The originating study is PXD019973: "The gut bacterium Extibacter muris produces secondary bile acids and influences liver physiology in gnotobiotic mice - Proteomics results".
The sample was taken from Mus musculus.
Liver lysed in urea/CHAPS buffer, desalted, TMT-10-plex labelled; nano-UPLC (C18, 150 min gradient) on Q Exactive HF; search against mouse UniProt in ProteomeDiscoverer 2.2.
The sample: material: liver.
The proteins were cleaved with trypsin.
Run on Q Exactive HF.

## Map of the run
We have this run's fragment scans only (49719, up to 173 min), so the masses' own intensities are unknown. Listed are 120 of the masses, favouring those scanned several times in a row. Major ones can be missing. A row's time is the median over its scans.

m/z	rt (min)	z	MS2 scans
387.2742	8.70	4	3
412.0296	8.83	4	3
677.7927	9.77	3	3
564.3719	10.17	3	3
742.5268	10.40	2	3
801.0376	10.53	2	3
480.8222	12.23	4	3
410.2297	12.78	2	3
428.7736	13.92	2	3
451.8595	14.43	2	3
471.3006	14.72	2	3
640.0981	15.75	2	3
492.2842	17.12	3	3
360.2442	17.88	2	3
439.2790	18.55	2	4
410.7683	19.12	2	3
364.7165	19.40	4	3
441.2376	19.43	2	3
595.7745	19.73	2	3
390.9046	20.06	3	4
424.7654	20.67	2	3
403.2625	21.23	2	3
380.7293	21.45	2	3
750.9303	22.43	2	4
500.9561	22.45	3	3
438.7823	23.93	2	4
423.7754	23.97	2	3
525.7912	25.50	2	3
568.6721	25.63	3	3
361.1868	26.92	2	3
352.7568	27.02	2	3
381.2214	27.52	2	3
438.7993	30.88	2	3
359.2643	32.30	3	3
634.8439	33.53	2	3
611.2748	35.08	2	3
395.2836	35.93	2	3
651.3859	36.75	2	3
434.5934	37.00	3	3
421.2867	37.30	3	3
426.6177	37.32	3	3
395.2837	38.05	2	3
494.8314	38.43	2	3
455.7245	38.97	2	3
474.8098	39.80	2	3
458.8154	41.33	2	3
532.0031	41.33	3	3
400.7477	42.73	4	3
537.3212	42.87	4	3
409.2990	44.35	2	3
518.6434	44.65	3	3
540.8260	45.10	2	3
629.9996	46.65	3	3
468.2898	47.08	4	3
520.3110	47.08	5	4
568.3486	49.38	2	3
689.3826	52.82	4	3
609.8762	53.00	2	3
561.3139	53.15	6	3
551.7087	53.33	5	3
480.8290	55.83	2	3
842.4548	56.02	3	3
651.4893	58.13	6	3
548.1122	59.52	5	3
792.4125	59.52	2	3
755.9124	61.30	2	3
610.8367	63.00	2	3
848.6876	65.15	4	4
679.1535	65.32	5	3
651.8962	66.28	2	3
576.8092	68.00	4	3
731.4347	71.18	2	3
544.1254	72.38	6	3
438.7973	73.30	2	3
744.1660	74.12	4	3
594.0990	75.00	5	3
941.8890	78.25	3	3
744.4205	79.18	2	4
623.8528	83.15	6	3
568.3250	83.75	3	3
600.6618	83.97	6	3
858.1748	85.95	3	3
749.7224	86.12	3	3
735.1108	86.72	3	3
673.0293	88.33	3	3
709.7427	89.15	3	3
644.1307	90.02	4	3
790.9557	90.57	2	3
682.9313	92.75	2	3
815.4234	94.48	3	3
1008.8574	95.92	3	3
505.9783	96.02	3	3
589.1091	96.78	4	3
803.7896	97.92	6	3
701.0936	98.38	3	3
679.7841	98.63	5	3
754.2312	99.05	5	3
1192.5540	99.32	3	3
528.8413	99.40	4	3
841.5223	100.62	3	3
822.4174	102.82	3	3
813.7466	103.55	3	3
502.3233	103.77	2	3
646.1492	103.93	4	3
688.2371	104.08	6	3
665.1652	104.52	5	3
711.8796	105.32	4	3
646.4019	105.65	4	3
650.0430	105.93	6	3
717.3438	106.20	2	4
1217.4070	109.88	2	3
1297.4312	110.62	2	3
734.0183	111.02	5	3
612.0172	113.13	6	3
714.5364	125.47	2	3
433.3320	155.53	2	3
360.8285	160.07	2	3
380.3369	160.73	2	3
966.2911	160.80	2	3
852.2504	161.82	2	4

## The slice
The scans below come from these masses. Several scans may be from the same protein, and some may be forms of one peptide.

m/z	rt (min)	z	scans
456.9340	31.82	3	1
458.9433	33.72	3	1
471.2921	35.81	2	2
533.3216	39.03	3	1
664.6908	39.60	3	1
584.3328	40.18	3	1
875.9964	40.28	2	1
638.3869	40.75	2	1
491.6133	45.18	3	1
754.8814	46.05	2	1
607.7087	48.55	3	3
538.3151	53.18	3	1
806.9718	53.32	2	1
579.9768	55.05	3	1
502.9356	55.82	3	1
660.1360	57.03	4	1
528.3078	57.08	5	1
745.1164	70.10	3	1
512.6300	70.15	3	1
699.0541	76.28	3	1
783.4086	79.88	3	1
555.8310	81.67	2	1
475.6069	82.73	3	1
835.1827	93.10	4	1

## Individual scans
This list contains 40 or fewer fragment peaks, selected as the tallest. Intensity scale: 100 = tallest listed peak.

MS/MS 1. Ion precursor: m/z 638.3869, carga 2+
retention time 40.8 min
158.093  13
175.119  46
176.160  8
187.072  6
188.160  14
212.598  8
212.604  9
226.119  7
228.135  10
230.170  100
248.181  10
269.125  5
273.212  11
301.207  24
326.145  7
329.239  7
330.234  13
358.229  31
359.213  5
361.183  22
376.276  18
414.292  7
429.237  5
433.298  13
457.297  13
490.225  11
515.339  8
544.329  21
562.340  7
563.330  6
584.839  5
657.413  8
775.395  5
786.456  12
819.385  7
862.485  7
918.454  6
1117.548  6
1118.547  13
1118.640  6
Plausible peptides:
1) (tmt)-AITAQEGK(tmt) | 0.99
Peak assignments: intact tag at 230.170, b1 at 301.207, y3-H2O at 544.329, y1 at 376.276, y2 at 433.298, a1 at 273.212, b3 at 515.339, y3 at 562.340, b2 at 414.292, y6 at 862.485

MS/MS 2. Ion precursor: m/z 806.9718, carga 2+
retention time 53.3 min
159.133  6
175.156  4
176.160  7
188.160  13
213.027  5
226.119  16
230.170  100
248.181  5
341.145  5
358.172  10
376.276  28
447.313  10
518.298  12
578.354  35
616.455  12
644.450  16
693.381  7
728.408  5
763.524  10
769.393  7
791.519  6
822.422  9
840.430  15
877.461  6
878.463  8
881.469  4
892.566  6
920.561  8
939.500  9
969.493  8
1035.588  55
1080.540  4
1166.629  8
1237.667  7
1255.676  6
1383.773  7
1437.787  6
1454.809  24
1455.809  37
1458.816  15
Plausible peptides:
1) (tmt)-GK(tmt)FEDMAK(tmt) | 0.99
Peak assignments: intact tag at 230.170, b5 at 1035.588, y3 at 578.354, y1 at 376.276, b2 at 644.450, b5^2+ at 518.298, a2 at 616.455, y2 at 447.313, a3 at 763.524, y5 at 822.422, b4 at 920.561, y6 at 969.493, b6 at 1166.629, b7 at 1237.667, y4 at 693.381, b3 at 791.519, a4 at 892.566

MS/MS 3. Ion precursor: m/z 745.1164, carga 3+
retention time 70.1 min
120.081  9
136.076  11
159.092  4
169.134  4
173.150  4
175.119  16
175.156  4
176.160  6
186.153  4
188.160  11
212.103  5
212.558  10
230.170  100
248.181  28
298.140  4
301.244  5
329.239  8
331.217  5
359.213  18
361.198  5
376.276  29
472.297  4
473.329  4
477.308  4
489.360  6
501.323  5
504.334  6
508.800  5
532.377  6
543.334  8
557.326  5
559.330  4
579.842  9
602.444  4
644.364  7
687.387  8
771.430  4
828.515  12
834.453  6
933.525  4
Plausible peptides:
1) (tmt)-EISQFVNK(tmt)PNLQK(tmt) with an M+1 precursor | 0.99
Peak assignments: intact tag at 230.170, y1 at 376.276, b1 at 359.213, y5 at 828.515, immonium F at 120.081, b4 at 687.387, y2 at 504.334, b5 at 834.453, a1 at 331.217, b3 at 559.330, b6 at 933.525, b2 at 472.297

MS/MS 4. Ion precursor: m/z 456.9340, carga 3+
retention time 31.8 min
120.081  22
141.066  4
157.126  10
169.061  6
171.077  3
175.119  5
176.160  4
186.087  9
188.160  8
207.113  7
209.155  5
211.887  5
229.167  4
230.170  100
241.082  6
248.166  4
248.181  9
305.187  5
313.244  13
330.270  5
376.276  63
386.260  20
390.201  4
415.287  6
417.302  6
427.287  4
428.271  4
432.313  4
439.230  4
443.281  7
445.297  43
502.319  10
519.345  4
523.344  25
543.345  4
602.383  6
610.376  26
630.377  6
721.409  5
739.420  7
Plausible peptides:
1) SK(tmt)GQESFK(tmt) | 0.99
Peak assignments: intact tag at 230.170, y1 at 376.276, b2 at 445.297, y3 at 610.376, y2 at 523.344, immonium F at 120.081, b3 at 502.319, internal GQ at 186.087, y4 at 739.420, a2 at 417.302, a4 at 602.383, internal K(tmt)G at 415.287, b4 at 630.377, y4-H2O at 721.409, b2-H2O at 427.287, internal K(tmt)GQ at 543.345, b2-NH3 at 428.271

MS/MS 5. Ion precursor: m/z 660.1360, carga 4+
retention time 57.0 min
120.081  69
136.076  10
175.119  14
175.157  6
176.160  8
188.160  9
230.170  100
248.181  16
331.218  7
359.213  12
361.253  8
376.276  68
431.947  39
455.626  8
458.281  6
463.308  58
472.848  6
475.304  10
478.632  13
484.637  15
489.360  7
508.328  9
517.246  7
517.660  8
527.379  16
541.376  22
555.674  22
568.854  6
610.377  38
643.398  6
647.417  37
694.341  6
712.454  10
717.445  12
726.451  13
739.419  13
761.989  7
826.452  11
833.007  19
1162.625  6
Plausible peptides:
1) (tmt)-K(tmt)K(tmt)HPDASVNFSEFSK(tmt) | 0.99
Peak assignments: intact tag at 230.170, immonium F at 120.081, y1 at 376.276, y2 at 463.308, b5^3+ at 431.947, y3 at 610.377, b5^2+ at 647.417, b9^3+ at 555.674, b3^2+ at 541.376, b9^2+ at 833.007, b7^3+ at 484.637, y4 at 739.419, b7^2+ at 726.451, b7-H2O^2+ at 717.445, y5 at 826.452, b8^3+ at 517.660, b6^3+ at 455.626, b3^3+ at 361.253, b2^2+ at 472.848

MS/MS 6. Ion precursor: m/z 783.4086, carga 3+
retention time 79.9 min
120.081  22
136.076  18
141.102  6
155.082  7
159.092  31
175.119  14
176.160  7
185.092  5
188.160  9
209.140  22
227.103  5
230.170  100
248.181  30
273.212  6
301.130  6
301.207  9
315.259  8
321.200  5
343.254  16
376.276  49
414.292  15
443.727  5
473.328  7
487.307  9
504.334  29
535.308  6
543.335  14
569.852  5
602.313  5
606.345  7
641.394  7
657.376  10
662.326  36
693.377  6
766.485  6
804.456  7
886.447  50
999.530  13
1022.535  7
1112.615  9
Plausible peptides:
1) (tmt)-IAENNDLLWMDYHQK(tmt) | 0.99
Peak assignments: intact tag at 230.170, b6 at 886.447, y1 at 376.276, immonium W at 159.092, y2 at 504.334, immonium Y at 136.076, b1 at 343.254, b2 at 414.292, b3 at 543.335, b7 at 999.530, b4 at 657.376, y2-NH3 at 487.307, b8 at 1112.615, a1 at 315.259, y4 at 804.456, y3 at 641.394, internal YH at 301.130, y3^2+ at 321.200

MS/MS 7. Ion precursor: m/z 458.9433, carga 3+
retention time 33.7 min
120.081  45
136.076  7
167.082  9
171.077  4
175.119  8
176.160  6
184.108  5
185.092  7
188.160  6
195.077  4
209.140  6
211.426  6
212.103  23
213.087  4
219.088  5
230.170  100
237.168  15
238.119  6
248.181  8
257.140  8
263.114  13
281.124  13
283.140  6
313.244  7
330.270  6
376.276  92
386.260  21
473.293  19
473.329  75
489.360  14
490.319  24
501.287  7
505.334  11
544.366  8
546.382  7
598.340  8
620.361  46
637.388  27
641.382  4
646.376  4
Plausible peptides:
1) FK(tmt)DPNAPK(tmt) | 0.98
Peak assignments: intact tag at 230.170, y1 at 376.276, y2 at 473.329, b3 at 620.361, immonium F at 120.081, internal PN at 212.103, internal K(tmt)D at 473.293, y2^2+ at 237.168, b2 at 505.334, y3 at 544.366, internal DP-CO at 185.092, internal PNA at 283.140, internal PN-CO at 184.108, internal DP at 213.087, y4-NH3 at 641.382

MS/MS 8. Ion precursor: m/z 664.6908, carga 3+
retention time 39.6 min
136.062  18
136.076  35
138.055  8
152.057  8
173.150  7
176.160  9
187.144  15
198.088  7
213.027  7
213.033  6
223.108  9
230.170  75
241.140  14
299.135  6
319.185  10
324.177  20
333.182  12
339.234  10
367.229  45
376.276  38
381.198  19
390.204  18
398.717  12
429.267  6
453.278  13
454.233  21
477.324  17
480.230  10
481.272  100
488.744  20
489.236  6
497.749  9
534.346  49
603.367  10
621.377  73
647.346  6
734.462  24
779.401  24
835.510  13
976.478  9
Plausible peptides:
1) (tmt)-HNPSNQSYTLSGTK(tmt) | 0.99
Peak assignments: b2 at 481.272, intact tag at 230.170, y4 at 621.377, y3 at 534.346, b1 at 367.229, y1 at 376.276, immonium Y at 136.076, y5 at 734.462, b5 at 779.401, b6^2+ at 454.233, b7-H2O^2+ at 488.744, b4-H2O^2+ at 324.177, b5-H2O^2+ at 381.198, b5^2+ at 390.204, y2 at 477.324, b2^2+ at 241.140, a2 at 453.278, y6 at 835.510, b4^2+ at 333.182, a1 at 339.234, y4-H2O at 603.367, b7^2+ at 497.749, b7-H2O at 976.478, b7-NH3^2+ at 489.236, b4-H2O at 647.346, internal NPS at 299.135

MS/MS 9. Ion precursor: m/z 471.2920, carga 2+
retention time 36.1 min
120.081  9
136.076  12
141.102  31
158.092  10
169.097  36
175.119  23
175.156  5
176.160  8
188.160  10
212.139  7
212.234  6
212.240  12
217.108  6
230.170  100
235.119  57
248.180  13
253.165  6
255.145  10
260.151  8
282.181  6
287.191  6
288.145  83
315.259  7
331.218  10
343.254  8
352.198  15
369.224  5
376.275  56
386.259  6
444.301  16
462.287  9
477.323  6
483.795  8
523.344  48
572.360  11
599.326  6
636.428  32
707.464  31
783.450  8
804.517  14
Plausible peptides: unknown

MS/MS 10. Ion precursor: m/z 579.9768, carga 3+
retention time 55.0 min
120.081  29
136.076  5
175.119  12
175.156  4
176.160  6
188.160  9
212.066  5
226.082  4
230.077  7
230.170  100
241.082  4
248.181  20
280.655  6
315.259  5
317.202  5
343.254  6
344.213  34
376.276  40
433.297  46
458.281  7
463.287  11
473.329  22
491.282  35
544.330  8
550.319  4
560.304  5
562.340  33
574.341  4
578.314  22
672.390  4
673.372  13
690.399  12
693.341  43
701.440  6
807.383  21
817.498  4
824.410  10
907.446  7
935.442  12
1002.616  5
Plausible peptides:
1) (tmt)-NFSDNQLQEGK(tmt) | 0.99
Peak assignments: intact tag at 230.170, y2 at 433.297, b4 at 693.341, y1 at 376.276, b2 at 491.282, b1 at 344.213, y3 at 562.340, immonium F at 120.081, b3 at 578.314, b5 at 807.383, y4-NH3 at 673.372, y4 at 690.399, b6 at 935.442, a2 at 463.287, y3-H2O at 544.330, internal DN at 230.077, a6 at 907.446, b3-H2O at 560.304, y4-H2O at 672.390, a3 at 550.319

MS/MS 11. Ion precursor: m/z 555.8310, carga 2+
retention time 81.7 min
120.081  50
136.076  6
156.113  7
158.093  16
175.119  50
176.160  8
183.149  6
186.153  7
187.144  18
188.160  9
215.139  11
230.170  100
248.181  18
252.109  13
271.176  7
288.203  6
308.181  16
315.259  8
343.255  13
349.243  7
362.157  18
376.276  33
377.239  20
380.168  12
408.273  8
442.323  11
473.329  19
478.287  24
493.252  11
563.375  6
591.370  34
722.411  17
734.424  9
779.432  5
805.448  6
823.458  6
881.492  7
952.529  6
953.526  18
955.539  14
Plausible peptides:
1) (tmt)-FTLMTLR | 0.99
Peak assignments: intact tag at 230.170, immonium F at 120.081, y1 at 175.119, b3 at 591.370, b2 at 478.287, b1 at 377.239, internal TL-CO at 187.144, b4 at 722.411, y1-NH3 at 158.093, internal TL at 215.139, y6 at 734.424, y2-NH3 at 271.176, a1 at 349.243, y2 at 288.203, b5 at 823.458, b5-H2O at 805.448, a3 at 563.375

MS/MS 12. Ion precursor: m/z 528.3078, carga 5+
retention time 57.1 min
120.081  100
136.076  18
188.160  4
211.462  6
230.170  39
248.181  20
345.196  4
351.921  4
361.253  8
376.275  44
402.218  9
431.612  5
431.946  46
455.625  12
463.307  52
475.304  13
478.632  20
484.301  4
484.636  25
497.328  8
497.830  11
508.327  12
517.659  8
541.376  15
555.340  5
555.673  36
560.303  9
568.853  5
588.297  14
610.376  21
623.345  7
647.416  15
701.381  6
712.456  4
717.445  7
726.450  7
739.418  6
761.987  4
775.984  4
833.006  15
The same neutral mass as scan 5, in a different charge state and at about the same time. Recurring here: scan 5's b7^3+, b8^3+, b9^2+, b9^3+, y1, y2, y3 and y4.
Plausible peptides:
1) (tmt)-K(tmt)K(tmt)HPDASVNFSEFSK(tmt) | 0.99
Peak assignments: immonium F at 120.081, y2 at 463.307, b5^3+ at 431.946, y1 at 376.275, intact tag at 230.170, b9^3+ at 555.673, b7^3+ at 484.636, y3 at 610.376, b9^2+ at 833.006, b5^2+ at 647.416, b3^2+ at 541.376, b6^3+ at 455.625, b8^3+ at 517.659, b3^3+ at 361.253, b7-H2O^2+ at 717.445, b7^2+ at 726.450, y4 at 739.418, b8^2+ at 775.984

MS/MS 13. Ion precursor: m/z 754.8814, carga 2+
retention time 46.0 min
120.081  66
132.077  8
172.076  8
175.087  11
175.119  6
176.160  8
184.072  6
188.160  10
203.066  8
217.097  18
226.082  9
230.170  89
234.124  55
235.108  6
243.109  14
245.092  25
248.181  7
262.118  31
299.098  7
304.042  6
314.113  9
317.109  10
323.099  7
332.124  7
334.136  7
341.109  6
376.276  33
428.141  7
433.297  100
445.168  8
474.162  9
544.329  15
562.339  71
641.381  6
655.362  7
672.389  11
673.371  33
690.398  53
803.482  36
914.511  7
Compared with scan 10, this peptide measures about 229.16 Da lighter. Shared peaks include scan 10's y1, y2, y3 and y4. Shifted by that mass: scan 10's b2 to 262.118.
Plausible peptides:
1) NFSDNQLQEGK(tmt) | 0.99
Peak assignments: y2 at 433.297, intact tag at 230.170, y3 at 562.339, immonium F at 120.081, a2 at 234.124, y4 at 690.398, y5 at 803.482, y1 at 376.276, y4-NH3 at 673.371, b2 at 262.118, b2-NH3 at 245.092, internal FS-H2O at 217.097, y3-H2O at 544.329, internal NQ at 243.109, y4-H2O at 672.389, internal SDN at 317.109, internal SDNQ at 445.168, internal SD at 203.066, y6-NH3 at 914.511, b3-NH3 at 332.124, internal SDN-H2O at 299.098, internal FS at 235.108

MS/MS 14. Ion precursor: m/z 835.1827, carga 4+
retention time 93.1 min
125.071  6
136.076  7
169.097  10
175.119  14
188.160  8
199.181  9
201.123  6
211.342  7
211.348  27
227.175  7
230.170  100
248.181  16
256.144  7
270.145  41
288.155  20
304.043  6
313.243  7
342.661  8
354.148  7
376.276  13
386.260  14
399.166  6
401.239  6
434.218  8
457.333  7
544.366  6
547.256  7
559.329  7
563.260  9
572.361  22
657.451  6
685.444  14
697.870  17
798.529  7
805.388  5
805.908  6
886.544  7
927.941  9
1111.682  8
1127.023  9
Plausible peptides:
1) SSILLDVK(tmt)PWDDETDMTK(tmt)LEEC(cam)VR | 0.90
Peak assignments: intact tag at 230.170, b3-H2O at 270.145, internal DVK(tmt) at 572.361, b3 at 288.155, y9^2+ at 697.870, y1 at 175.119, internal LDVK(tmt) at 685.444, y4 at 563.260, y16^2+ at 1127.023, y13^2+ at 927.941, y3 at 434.218, internal PWD at 399.166, y11^2+ at 805.908, b4 at 401.239, y6 at 805.388

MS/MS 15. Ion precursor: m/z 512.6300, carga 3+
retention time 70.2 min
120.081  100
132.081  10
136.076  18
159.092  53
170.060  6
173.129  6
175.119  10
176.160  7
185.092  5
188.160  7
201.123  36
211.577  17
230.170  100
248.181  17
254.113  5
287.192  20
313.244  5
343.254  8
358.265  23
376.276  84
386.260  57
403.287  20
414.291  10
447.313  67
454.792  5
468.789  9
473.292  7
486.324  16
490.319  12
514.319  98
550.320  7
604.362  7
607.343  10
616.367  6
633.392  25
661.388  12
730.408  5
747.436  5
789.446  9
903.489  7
Plausible peptides:
1) (tmt)-GVQFQNWAK(tmt) | 0.99
Peak assignments: intact tag at 230.170, immonium F at 120.081, b3 at 514.319, y1 at 376.276, y2 at 447.313, b2 at 386.260, immonium W at 159.092, y3 at 633.392, a2 at 358.265, b1 at 287.192, a3 at 486.324, b4 at 661.388, b5 at 789.446, b6 at 903.489, y3-NH3 at 616.367, y4 at 747.436, y4-NH3 at 730.408

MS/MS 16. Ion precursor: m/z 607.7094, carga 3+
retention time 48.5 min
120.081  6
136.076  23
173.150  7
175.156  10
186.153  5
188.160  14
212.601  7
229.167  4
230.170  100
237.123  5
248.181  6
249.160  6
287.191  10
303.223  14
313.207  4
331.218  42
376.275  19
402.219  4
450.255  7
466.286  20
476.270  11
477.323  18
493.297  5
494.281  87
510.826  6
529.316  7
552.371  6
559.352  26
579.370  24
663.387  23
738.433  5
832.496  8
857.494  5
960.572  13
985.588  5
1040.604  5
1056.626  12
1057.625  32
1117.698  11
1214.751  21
Plausible peptides:
1) (tmt)-TYIPPK(tmt)GETK(tmt) | 0.99
Peak assignments: intact tag at 230.170, b2 at 494.281, b1 at 331.218, y6^2+ at 559.352, a3 at 579.370, y4 at 663.387, immonium Y at 136.076, y7 at 1214.751, a2 at 466.286, y1 at 376.275, y2 at 477.323, a1 at 303.223, b2-H2O at 476.270, y6 at 1117.698, internal PPK(tmt) at 552.371, y5^2+ at 510.826, internal PPK(tmt)GE at 738.433

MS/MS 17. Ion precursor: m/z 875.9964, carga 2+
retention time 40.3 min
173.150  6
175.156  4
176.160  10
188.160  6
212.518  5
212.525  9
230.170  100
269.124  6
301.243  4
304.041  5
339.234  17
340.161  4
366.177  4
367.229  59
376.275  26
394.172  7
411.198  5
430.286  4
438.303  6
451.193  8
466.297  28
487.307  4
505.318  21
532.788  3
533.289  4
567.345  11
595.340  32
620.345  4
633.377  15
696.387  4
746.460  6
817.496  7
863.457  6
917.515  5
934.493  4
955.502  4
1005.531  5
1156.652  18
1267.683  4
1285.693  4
Plausible peptides:
1) (tmt)-HVEPGNAAIQEK(tmt) | 0.99
Peak assignments: intact tag at 230.170, b1 at 367.229, b3 at 595.340, b2 at 466.297, y1 at 376.275, y2 at 505.318, y9 at 1156.652, a1 at 339.234, y3 at 633.377, a3 at 567.345, y5 at 817.496, a2 at 438.303, internal PGN at 269.124, y4 at 746.460, b6 at 863.457, internal PGNAA at 411.198, b8 at 1005.531, y10 at 1285.693, internal PGNA at 340.161, y2-H2O at 487.307, b7 at 934.493, y10-H2O at 1267.683

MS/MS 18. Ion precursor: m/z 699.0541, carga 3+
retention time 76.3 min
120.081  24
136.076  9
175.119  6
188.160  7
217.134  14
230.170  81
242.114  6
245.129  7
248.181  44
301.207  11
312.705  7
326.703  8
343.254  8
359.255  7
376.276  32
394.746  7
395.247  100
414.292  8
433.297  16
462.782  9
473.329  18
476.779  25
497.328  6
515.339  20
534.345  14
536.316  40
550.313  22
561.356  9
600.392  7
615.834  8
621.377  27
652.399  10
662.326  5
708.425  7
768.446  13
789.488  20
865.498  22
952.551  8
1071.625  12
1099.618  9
Plausible peptides:
1) (tmt)-K(tmt)SDYFMPFSTGK(tmt) | 0.99
Peak assignments: b3^2+ at 395.247, intact tag at 230.170, y1 at 376.276, y4 at 621.377, b4^2+ at 476.779, immonium F at 120.081, b5^2+ at 550.313, y6 at 865.498, b3 at 789.488, y2 at 433.297, internal PF-CO at 217.134, y3 at 534.345, y5 at 768.446, a5 at 1071.625, b5 at 1099.618, immonium Y at 136.076, b4 at 952.551, b6^2+ at 615.834, internal PF at 245.129

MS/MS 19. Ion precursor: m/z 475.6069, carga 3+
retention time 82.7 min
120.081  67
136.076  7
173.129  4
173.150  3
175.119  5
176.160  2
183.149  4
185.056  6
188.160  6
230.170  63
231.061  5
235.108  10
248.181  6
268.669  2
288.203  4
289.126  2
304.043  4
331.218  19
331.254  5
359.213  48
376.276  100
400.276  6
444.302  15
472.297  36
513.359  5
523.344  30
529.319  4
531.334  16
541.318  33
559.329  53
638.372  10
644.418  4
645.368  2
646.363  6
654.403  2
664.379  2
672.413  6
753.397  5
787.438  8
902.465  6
Plausible peptides:
1) (tmt)-ELSLDDFK(tmt) | 0.99
Peak assignments: y1 at 376.276, immonium F at 120.081, intact tag at 230.170, b3 at 559.329, b1 at 359.213, b2 at 472.297, b3-H2O at 541.318, y2 at 523.344, a1 at 331.218, a3 at 531.334, a2 at 444.302, y3 at 638.372, b5 at 787.438, b4 at 672.413, b6 at 902.465, y4 at 753.397, internal DD at 231.061, a4 at 644.418, b4-H2O at 654.403

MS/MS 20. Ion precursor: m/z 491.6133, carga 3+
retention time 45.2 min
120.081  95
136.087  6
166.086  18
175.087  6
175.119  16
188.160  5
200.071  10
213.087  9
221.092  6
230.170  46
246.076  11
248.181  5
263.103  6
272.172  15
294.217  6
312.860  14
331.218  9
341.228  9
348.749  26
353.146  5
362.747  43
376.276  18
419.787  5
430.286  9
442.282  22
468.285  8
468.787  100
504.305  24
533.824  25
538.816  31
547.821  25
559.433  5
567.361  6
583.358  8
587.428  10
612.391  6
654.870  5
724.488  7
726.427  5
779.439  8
Plausible peptides:
1) (tmt)-K(tmt)HPDASVNF | 0.99
Peak assignments: b4^2+ at 468.787, immonium F at 120.081, intact tag at 230.170, b2^2+ at 362.747, b6-H2O^2+ at 538.816, b6^2+ at 547.821, b5^2+ at 504.305, y1 at 166.086, b1 at 587.428, internal PD at 213.087, b2 at 724.488, y2-NH3 at 263.103, b1^2+ at 294.217, a1 at 559.433

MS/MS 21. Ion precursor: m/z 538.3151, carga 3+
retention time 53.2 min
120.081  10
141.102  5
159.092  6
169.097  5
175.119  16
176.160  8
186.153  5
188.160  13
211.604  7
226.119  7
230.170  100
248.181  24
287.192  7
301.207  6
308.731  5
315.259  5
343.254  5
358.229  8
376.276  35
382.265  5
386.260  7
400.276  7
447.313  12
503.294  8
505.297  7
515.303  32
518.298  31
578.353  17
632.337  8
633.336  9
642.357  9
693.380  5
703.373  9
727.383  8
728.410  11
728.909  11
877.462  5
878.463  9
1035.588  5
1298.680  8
Same neutral mass as scan 2, in a different charge state and at about the same time. Recurring here: that scan's b5, b5^2+, y1, y2, y3 and y4.
Plausible peptides:
1) (tmt)-GK(tmt)FEDMAK(tmt) | 0.99
Peak assignments: intact tag at 230.170, y1 at 376.276, b5^2+ at 518.298, y3 at 578.353, y2 at 447.313, immonium F at 120.081, b1 at 287.192, y4 at 693.380, b5 at 1035.588
Likely interfering peptide: (tmt)-AVDPDSPAEASGLR, charge 3, m/z 538.62; its peaks: y1 at 175.119, b2 at 400.276, y5 at 503.294, b3 at 515.303, y6 at 632.337, y7 at 703.373, b5 at 727.383

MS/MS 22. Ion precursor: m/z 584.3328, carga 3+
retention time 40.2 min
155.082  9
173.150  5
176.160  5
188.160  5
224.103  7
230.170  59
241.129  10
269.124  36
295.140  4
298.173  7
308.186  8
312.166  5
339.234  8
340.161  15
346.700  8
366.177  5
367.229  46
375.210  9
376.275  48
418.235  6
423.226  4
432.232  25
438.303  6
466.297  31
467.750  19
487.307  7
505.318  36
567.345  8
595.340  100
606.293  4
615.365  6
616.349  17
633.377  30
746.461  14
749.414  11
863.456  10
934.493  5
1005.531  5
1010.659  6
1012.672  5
Same neutral mass as scan 17, at another charge and at about the same time. Shared peaks include that scan's b3, b6, b7, b8, y1, y2, y3 and y4.
Plausible peptides:
1) (tmt)-HVEPGNAAIQEK(tmt) | 0.99
Peak assignments: b3 at 595.340, intact tag at 230.170, y1 at 376.275, b1 at 367.229, internal PGN at 269.124, y2 at 505.318, b2 at 466.297, y3 at 633.377, b6^2+ at 432.232, b7^2+ at 467.750, y3-NH3 at 616.349, internal PGNA at 340.161, y4 at 746.461, b5 at 749.414, b6 at 863.456, b5^2+ at 375.210, internal PG at 155.082, a3 at 567.345, b4^2+ at 346.700, a1 at 339.234, y3-H2O^2+ at 308.186, b3^2+ at 298.173, y2-H2O at 487.307, y3-H2O at 615.365, a2 at 438.303, b7 at 934.493, b8 at 1005.531, b6-H2O^2+ at 423.226

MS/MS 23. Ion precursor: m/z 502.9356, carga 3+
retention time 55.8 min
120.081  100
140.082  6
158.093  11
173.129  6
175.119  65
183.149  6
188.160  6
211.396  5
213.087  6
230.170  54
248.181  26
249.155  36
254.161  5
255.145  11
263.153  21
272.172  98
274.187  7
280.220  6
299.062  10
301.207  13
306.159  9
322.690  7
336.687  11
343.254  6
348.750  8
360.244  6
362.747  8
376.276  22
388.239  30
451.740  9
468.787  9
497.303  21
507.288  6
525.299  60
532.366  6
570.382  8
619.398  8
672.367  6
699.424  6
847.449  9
Plausible peptides:
1) (tmt)-ASHFFTVTDPR | 0.99
Peak assignments: immonium F at 120.081, y2 at 272.172, y1 at 175.119, b3 at 525.299, intact tag at 230.170, b2 at 388.239, a3 at 497.303, b3^2+ at 263.153, b1 at 301.207, b4^2+ at 336.687, y2-NH3 at 255.145, y1-NH3 at 158.093, b6-H2O^2+ at 451.740, b3-H2O at 507.288, a2 at 360.244, b4 at 672.367, internal DP at 213.087, y2-H2O at 254.161

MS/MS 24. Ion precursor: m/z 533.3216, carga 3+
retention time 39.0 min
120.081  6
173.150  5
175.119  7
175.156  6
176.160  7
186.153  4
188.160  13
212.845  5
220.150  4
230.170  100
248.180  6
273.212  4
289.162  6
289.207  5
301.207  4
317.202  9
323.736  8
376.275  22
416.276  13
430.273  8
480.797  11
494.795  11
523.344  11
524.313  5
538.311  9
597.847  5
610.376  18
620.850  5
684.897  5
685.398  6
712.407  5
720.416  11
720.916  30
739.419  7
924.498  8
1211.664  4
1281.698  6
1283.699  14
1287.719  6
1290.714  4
Compared with scan 4, this peptide measures about 229.16 Da heavier. Shared peaks include that scan's y1, y2, y3 and y4.
Plausible peptides:
1) (tmt)-SK(tmt)GQESFK(tmt) | 0.99
Peak assignments: intact tag at 230.170, y1 at 376.275, y3 at 610.376, b5^2+ at 494.795, y2 at 523.344, b1 at 317.202, b6^2+ at 538.311, y6 at 924.498, b4^2+ at 430.273, y4 at 739.419, immonium F at 120.081, a1 at 289.207

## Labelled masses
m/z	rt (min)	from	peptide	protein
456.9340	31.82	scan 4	SK(tmt)GQESFK(tmt)	Npm1
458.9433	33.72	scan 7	FK(tmt)DPNAPK(tmt)	Hmgb1
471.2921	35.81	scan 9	no label	-
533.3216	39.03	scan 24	(tmt)-SK(tmt)GQESFK(tmt)	Npm1
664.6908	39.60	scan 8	(tmt)-HNPSNQSYTLSGTK(tmt)	Gcdh
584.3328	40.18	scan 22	(tmt)-HVEPGNAAIQEK(tmt)	Hagh
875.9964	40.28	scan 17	(tmt)-HVEPGNAAIQEK(tmt)	Hagh
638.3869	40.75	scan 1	(tmt)-AITAQEGK(tmt)	Spta1
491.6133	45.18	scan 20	(tmt)-K(tmt)HPDASVNF	Hmgb1
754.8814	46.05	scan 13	NFSDNQLQEGK(tmt)	Tagln2
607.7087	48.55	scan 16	(tmt)-TYIPPK(tmt)GETK(tmt)	Hmgb1
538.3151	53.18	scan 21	(tmt)-GK(tmt)FEDMAK(tmt)	Hmgb1
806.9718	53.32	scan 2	(tmt)-GK(tmt)FEDMAK(tmt)	Hmgb1
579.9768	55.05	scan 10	(tmt)-NFSDNQLQEGK(tmt)	Tagln2
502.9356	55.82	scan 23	(tmt)-ASHFFTVTDPR	Sfxn1
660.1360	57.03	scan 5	(tmt)-K(tmt)K(tmt)HPDASVNFSEFSK(tmt)	Hmgb1
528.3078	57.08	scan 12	(tmt)-K(tmt)K(tmt)HPDASVNFSEFSK(tmt)	Hmgb1
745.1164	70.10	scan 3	(tmt)-EISQFVNK(tmt)PNLQK(tmt) with an M+1 precursor	Golgb1
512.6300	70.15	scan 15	(tmt)-GVQFQNWAK(tmt)	Gulo
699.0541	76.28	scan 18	(tmt)-K(tmt)SDYFMPFSTGK(tmt)	Cyp2c29 (or a close relative)
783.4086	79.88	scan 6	(tmt)-IAENNDLLWMDYHQK(tmt)	Bin1
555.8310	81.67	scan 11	(tmt)-FTLMTLR	Cyp2c29 (or a close relative)
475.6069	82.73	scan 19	(tmt)-ELSLDDFK(tmt)	Prdx3
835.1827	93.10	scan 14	SSILLDVK(tmt)PWDDETDMTK(tmt)LEEC(cam)VR	Eef1b

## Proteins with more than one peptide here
- Scans 2, 5, 7, 12, 16, 20 and 21: 5 peptides of High mobility group protein B1 (Hmgb1, P63158). These scans cover residues 29-43, 58-65, 77-86 and 89-96 of its 215 residues.
- Scans 11 and 18: 2 peptides of Cytochrome P450 2C29 (Cyp2c29, Q64458). These scans cover residues 126-132 and 421-432 of its 490 residues. Each could also come from a close relative.